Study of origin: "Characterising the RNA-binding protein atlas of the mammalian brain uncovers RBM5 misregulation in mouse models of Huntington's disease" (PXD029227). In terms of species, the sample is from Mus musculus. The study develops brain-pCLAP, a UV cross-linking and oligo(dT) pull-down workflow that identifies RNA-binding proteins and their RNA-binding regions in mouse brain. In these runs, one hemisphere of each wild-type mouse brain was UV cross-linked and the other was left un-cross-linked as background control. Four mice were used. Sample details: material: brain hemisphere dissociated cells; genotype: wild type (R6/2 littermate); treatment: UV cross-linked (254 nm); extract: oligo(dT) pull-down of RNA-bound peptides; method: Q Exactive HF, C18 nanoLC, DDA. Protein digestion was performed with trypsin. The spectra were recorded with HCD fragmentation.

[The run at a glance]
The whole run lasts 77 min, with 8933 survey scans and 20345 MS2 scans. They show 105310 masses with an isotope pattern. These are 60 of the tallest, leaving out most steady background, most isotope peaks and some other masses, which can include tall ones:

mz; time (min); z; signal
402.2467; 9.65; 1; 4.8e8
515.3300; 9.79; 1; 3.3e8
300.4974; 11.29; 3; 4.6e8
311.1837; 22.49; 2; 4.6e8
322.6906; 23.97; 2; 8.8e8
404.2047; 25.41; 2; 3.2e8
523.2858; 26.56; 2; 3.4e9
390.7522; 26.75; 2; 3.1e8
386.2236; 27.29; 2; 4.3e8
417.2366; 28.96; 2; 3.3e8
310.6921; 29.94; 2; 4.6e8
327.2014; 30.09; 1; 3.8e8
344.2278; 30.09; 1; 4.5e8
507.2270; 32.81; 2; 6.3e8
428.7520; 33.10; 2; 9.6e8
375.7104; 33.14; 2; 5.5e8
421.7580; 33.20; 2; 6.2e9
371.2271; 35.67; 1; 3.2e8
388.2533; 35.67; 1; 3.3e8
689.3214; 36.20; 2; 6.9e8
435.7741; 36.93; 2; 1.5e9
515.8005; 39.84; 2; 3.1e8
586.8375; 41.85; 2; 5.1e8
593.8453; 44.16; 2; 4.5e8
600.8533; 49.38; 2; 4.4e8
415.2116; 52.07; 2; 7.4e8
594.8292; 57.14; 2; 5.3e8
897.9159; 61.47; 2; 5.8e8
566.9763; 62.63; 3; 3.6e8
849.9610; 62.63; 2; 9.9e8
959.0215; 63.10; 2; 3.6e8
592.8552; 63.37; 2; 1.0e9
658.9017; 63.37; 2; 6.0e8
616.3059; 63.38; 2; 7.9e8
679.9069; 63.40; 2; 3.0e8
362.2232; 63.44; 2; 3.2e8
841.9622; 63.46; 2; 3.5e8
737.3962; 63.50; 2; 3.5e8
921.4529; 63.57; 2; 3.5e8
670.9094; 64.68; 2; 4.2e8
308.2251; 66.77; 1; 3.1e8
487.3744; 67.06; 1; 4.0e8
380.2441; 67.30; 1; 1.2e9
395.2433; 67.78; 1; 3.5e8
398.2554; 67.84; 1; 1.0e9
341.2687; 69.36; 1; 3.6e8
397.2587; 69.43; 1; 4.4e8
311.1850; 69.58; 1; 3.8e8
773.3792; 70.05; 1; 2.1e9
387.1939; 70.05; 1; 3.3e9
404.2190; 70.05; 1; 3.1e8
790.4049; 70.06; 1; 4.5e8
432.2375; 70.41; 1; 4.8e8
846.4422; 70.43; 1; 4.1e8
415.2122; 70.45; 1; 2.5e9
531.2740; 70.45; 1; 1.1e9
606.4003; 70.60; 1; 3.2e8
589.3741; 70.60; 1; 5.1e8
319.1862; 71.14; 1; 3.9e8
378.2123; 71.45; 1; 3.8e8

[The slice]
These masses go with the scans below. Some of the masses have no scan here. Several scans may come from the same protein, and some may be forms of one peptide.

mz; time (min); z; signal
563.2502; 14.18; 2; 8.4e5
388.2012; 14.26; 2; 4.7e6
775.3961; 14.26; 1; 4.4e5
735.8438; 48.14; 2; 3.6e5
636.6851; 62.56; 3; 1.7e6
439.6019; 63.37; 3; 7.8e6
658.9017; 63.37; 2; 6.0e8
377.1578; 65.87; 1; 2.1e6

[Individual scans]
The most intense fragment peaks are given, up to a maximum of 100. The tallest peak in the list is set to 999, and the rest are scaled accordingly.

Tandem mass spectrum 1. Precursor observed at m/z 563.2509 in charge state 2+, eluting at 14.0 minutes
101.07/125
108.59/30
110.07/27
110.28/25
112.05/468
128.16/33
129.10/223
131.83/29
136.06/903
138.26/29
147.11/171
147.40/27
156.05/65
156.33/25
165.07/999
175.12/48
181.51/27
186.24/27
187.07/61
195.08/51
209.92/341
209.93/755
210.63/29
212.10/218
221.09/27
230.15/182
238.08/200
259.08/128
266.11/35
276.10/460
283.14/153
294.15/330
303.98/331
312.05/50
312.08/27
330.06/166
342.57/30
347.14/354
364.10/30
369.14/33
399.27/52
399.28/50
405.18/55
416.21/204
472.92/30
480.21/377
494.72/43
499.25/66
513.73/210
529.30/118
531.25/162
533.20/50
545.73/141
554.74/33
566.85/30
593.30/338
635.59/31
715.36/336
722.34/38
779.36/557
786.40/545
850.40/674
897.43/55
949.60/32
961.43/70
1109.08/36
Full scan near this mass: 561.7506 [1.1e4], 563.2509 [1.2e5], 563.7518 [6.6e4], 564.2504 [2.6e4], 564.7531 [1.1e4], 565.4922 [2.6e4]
Annotated peaks:
  147.11 y1+
  294.15 y2+
  480.21 y4+
  593.30 y5+
  722.34 y6+
  779.36 y7+
  850.40 y8+
  276.10 b2+
  347.14 b3+
  533.20 b5+
  129.10 y1-H2O+
  230.15 y2-CH4SO+
  405.18 y3-H2O+
  416.21 y4-CH4SO+
  529.30 y5-CH4SO+
  715.36 y7-CH4SO+
  786.40 y8-CH4SO+
  961.43 y9-NH3+
  212.10 b2-CH4SO+
  259.08 b2-NH3+
  283.14 b3-CH4SO+
  531.25 p-CH4SO++
  554.74 p-NH3++
  101.07 Imm-Q
Best candidate: M(ox)QAGEIGEM(ox)K [secure, 99%]

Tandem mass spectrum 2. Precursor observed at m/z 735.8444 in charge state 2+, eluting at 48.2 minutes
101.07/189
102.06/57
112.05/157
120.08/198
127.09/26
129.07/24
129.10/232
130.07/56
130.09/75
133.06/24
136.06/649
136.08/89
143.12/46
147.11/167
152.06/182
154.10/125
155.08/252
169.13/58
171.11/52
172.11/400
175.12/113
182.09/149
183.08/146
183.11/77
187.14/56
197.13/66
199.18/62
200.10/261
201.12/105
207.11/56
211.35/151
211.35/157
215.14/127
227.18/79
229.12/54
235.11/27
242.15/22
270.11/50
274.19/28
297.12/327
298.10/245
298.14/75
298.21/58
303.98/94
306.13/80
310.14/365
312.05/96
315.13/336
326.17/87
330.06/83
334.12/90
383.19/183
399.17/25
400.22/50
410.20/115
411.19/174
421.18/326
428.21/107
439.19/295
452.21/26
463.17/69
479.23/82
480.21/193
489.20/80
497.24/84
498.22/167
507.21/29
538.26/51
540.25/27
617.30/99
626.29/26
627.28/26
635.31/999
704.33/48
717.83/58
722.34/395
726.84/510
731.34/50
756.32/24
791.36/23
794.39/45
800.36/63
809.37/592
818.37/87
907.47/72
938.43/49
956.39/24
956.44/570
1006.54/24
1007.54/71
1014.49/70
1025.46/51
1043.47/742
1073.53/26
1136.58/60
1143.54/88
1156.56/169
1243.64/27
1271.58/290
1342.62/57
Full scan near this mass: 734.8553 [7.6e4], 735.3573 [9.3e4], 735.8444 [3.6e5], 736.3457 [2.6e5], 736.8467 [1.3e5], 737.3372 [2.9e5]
Annotated peaks:
  147.11 y1+
  310.14 y2+
  439.19 y3+
  538.26 y4+
  635.31 y5+
  722.34 y6+
  809.37 y7+
  956.44 y8+
  1043.47 y9+
  1156.56 y10+
  1271.58 y11+
  1342.62 y12+
  200.10 b2+
  315.13 b3+
  428.21 b4+
  129.10 y1-H2O+
  130.09 y1-NH3+
  421.18 y3-H2O+
  617.30 y5-H2O+
  704.33 y6-H2O+
  791.36 y7-H2O+
  938.43 y8-H2O+
  1025.46 y9-H2O+
  182.09 b2-H2O+
  183.08 b2-NH3+
  297.12 b3-H2O+
  298.10 b3-NH3+
  410.20 b4-H2O+
  411.19 b4-NH3+
  497.24 b5-H2O+
  498.22 b5-NH3+
  731.34 b7-H2O+
  818.37 b8-H2O+
  1014.49 b10-H2O+
  1143.54 b11-H2O+
  101.07 a1+
  172.11 a2+
  400.22 a4+
  726.84 p-H2O++
  169.13 int(PV-CO)
  183.11 int(LS-H2O)
  197.13 int(PV)
  201.12 int(LS)
  207.11 int(SF-CO)
  229.12 int(DL)
  235.11 int(SF)
  326.17 int(PVE)
  489.20 int(PVEM(diox))
  102.06 Imm-E
  120.08 Imm-F
Best candidate: QADLSFSSPVEM(diox)K [probable, 90%]

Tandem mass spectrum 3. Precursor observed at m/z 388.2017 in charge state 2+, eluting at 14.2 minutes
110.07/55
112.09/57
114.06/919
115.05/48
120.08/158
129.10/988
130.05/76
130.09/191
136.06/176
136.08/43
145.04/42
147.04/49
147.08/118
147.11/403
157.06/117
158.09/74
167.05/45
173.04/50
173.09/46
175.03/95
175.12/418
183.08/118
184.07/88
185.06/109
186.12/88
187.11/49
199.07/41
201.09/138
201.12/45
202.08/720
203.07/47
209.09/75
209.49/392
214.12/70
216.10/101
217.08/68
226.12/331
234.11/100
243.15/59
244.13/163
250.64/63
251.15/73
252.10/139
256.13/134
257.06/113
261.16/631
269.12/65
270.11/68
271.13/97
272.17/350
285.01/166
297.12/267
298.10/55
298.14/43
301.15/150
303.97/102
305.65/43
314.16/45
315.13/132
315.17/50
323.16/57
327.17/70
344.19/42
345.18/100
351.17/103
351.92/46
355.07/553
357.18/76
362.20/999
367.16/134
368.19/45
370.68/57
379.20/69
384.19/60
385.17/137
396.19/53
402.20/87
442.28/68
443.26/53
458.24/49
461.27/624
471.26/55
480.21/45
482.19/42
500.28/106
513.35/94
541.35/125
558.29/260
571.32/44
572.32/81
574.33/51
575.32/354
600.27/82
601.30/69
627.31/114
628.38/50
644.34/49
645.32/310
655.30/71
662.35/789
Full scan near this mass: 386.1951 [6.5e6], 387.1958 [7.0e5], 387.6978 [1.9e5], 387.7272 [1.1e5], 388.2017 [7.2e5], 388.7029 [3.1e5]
Annotated peaks:
  147.11 y1+
  261.16 y2+
  362.20 y3+
  461.27 y4+
  575.32 y5+
  662.35 y6+
  114.06 b1+
  201.09 b2+
  315.13 b3+
  129.10 y1-H2O+
  130.09 y1-NH3+
  243.15 y2-H2O+
  244.13 y2-NH3+
  344.19 y3-H2O+
  345.18 y3-NH3+
  443.26 y4-H2O+
  558.29 y5-NH3+
  644.34 y6-H2O+
  645.32 y6-NH3+
  323.16 y6-NH3++
  183.08 b2-H2O+
  297.12 b3-H2O+
  298.10 b3-NH3+
  396.19 b4-H2O+
  173.09 a2+
  379.20 p-H2O++
  184.07 int(SN-H2O)
  186.12 int(NV-CO)
  201.12 int(VT)
  202.08 int(SN)
  214.12 int(NV)
  216.10 int(TN)
  301.15 int(SNV)
  315.17 int(NVT)
  402.20 int(SNVT)
Best candidate: (ac)-ASNVTNK [secure, 99%]

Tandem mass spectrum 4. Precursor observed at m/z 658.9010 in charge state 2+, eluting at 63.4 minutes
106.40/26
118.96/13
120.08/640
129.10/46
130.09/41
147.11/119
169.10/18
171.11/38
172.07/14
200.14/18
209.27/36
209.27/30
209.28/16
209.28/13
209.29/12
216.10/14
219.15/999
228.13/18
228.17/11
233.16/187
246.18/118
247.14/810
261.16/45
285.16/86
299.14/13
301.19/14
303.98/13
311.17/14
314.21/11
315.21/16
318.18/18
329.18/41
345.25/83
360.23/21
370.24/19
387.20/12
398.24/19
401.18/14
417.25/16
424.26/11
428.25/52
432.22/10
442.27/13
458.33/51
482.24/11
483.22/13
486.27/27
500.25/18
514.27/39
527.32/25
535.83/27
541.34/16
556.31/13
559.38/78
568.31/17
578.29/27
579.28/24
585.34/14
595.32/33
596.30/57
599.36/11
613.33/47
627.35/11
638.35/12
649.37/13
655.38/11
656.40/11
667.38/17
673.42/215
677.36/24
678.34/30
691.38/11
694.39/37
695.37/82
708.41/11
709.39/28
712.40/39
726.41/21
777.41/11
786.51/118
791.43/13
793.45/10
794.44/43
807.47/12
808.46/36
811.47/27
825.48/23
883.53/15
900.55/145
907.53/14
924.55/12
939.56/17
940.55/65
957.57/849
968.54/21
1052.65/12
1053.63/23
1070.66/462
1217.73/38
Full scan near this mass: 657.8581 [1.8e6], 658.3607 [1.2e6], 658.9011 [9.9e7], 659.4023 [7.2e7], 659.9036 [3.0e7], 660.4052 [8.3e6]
Annotated peaks:
  147.11 y1+
  246.18 y2+
  345.25 y3+
  458.33 y4+
  559.38 y5+
  673.42 y6+
  786.51 y7+
  900.55 y8+
  957.57 y9+
  1070.66 y10+
  535.83 y10++
  1217.73 y11+
  247.14 b2+
  360.23 b3+
  417.25 b4+
  129.10 y1-H2O+
  130.09 y1-NH3+
  228.17 y2-H2O+
  656.40 y6-NH3+
  883.53 y8-NH3+
  442.27 y8-NH3++
  939.56 y9-H2O+
  940.55 y9-NH3+
  1052.65 y10-H2O+
  527.32 y10-NH3++
  514.27 b5-NH3+
  627.35 b6-NH3+
  219.15 a2+
  171.11 int(IG)
  172.07 int(GN)
  200.14 int(NL-CO)
  216.10 int(NT)
  228.13 int(NL)
  233.16 int(FI-CO)
  261.16 int(FI)
  285.16 int(IGN)
  311.17 int(LNT-H2O)
  314.21 int(TLV)
  318.18 int(FIG)
  329.18 int(LNT)
  398.24 int(IGNL)
  428.25 int(NTLV)
  432.22 int(FIGN)
  120.08 Imm-F
Best candidate: VFIGNLNTLVVK [secure, 99%]

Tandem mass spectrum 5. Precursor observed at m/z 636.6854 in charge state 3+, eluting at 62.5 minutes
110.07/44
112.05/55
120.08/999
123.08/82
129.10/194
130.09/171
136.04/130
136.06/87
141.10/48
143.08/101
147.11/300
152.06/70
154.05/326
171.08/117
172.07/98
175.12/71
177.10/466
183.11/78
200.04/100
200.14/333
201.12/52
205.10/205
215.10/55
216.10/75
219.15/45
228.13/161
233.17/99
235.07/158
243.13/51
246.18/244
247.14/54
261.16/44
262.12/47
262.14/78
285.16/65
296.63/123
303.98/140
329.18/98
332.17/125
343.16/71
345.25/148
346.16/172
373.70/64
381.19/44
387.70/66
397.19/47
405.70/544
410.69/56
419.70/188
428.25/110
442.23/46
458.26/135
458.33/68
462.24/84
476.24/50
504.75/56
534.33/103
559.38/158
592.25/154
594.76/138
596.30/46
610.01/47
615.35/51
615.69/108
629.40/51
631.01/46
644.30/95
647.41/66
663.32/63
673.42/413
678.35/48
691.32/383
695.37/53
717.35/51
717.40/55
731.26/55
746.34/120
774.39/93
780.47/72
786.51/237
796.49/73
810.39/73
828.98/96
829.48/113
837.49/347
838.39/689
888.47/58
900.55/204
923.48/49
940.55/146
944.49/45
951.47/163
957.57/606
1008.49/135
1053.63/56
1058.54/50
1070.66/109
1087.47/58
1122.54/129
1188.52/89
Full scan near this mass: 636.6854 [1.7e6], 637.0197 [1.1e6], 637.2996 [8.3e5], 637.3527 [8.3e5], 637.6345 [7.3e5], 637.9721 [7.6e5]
Against scan 4, the neutral mass is about 591.25 Da heavier. Recurring here: scan 4's y3+, y4+, y5+, y6+, y7+, y8+, y9+ and y10+. Shifted by that mass: that scan's b2+ to 838.39 (b7+ here), b3+ to 951.47 (b8+ here), b4+ to 1008.49 (b9+ here).
Annotated peaks:
  147.11 y1+
  246.18 y2+
  345.25 y3+
  458.33 y4+
  559.38 y5+
  673.42 y6+
  786.51 y7+
  900.55 y8+
  957.57 y9+
  1070.66 y10+
  780.47 y14++
  837.49 y15++
  235.07 b2+
  592.25 b5+
  296.63 b5++
  691.32 b6+
  346.16 b6++
  838.39 b7+
  419.70 b7++
  951.47 b8+
  476.24 b8++
  1008.49 b9+
  504.75 b9++
  1122.54 b10+
  129.10 y1-H2O+
  130.09 y1-NH3+
  940.55 y9-NH3+
  1053.63 y10-NH3+
  828.98 y15-NH3++
  171.08 b2-CH4SO+
  774.39 b7-CH4SO+
  410.69 b7-H2O++
  944.49 b9-CH4SO+
  1058.54 b10-CH4SO+
  717.35 b13-NH3++
  663.32 a6+
  810.39 a7+
  923.48 a8+
  615.35 p-CH4SO+++
  631.01 p-NH3+++
  172.07 int(GN)
  200.14 int(NL-CO)
  216.10 int(NT)
  219.15 int(VF-CO)
  228.13 int(NL)
  233.17 int(FI-CO)
  247.14 int(VF)
  261.16 int(FI)
  285.16 int(IGN)
  329.18 int(LNT)
  428.25 int(NTLV)
  120.08 Imm-F
  615.69 p-CH4SO+++ iso1
  829.48 y15-NH3++ iso1
Best candidate: SM(ox)NSRVFIGNLNTLVVK [secure, 99%]

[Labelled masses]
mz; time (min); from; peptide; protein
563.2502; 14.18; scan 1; M(ox)QAGEIGEM(ox)K; Ybx3
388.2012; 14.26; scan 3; (ac)-ASNVTNK; Hnrnpc
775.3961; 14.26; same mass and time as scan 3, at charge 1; (ac)-ASNVTNK; Hnrnpc
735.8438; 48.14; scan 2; QADLSFSSPVEM(diox)K; Hnrnpc
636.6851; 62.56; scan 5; SM(ox)NSRVFIGNLNTLVVK; Hnrnpc
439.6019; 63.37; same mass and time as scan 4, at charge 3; VFIGNLNTLVVK; Hnrnpc
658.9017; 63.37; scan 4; VFIGNLNTLVVK; Hnrnpc
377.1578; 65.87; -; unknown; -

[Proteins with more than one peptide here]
- Scans 2, 3, 4 and 5: 4 peptides of Heterogeneous nuclear ribonucleoproteins C1/C2 (Hnrnpc, Q9Z204). These scans cover residues 2-8, 13-29 and 225-237 of its 313 residues.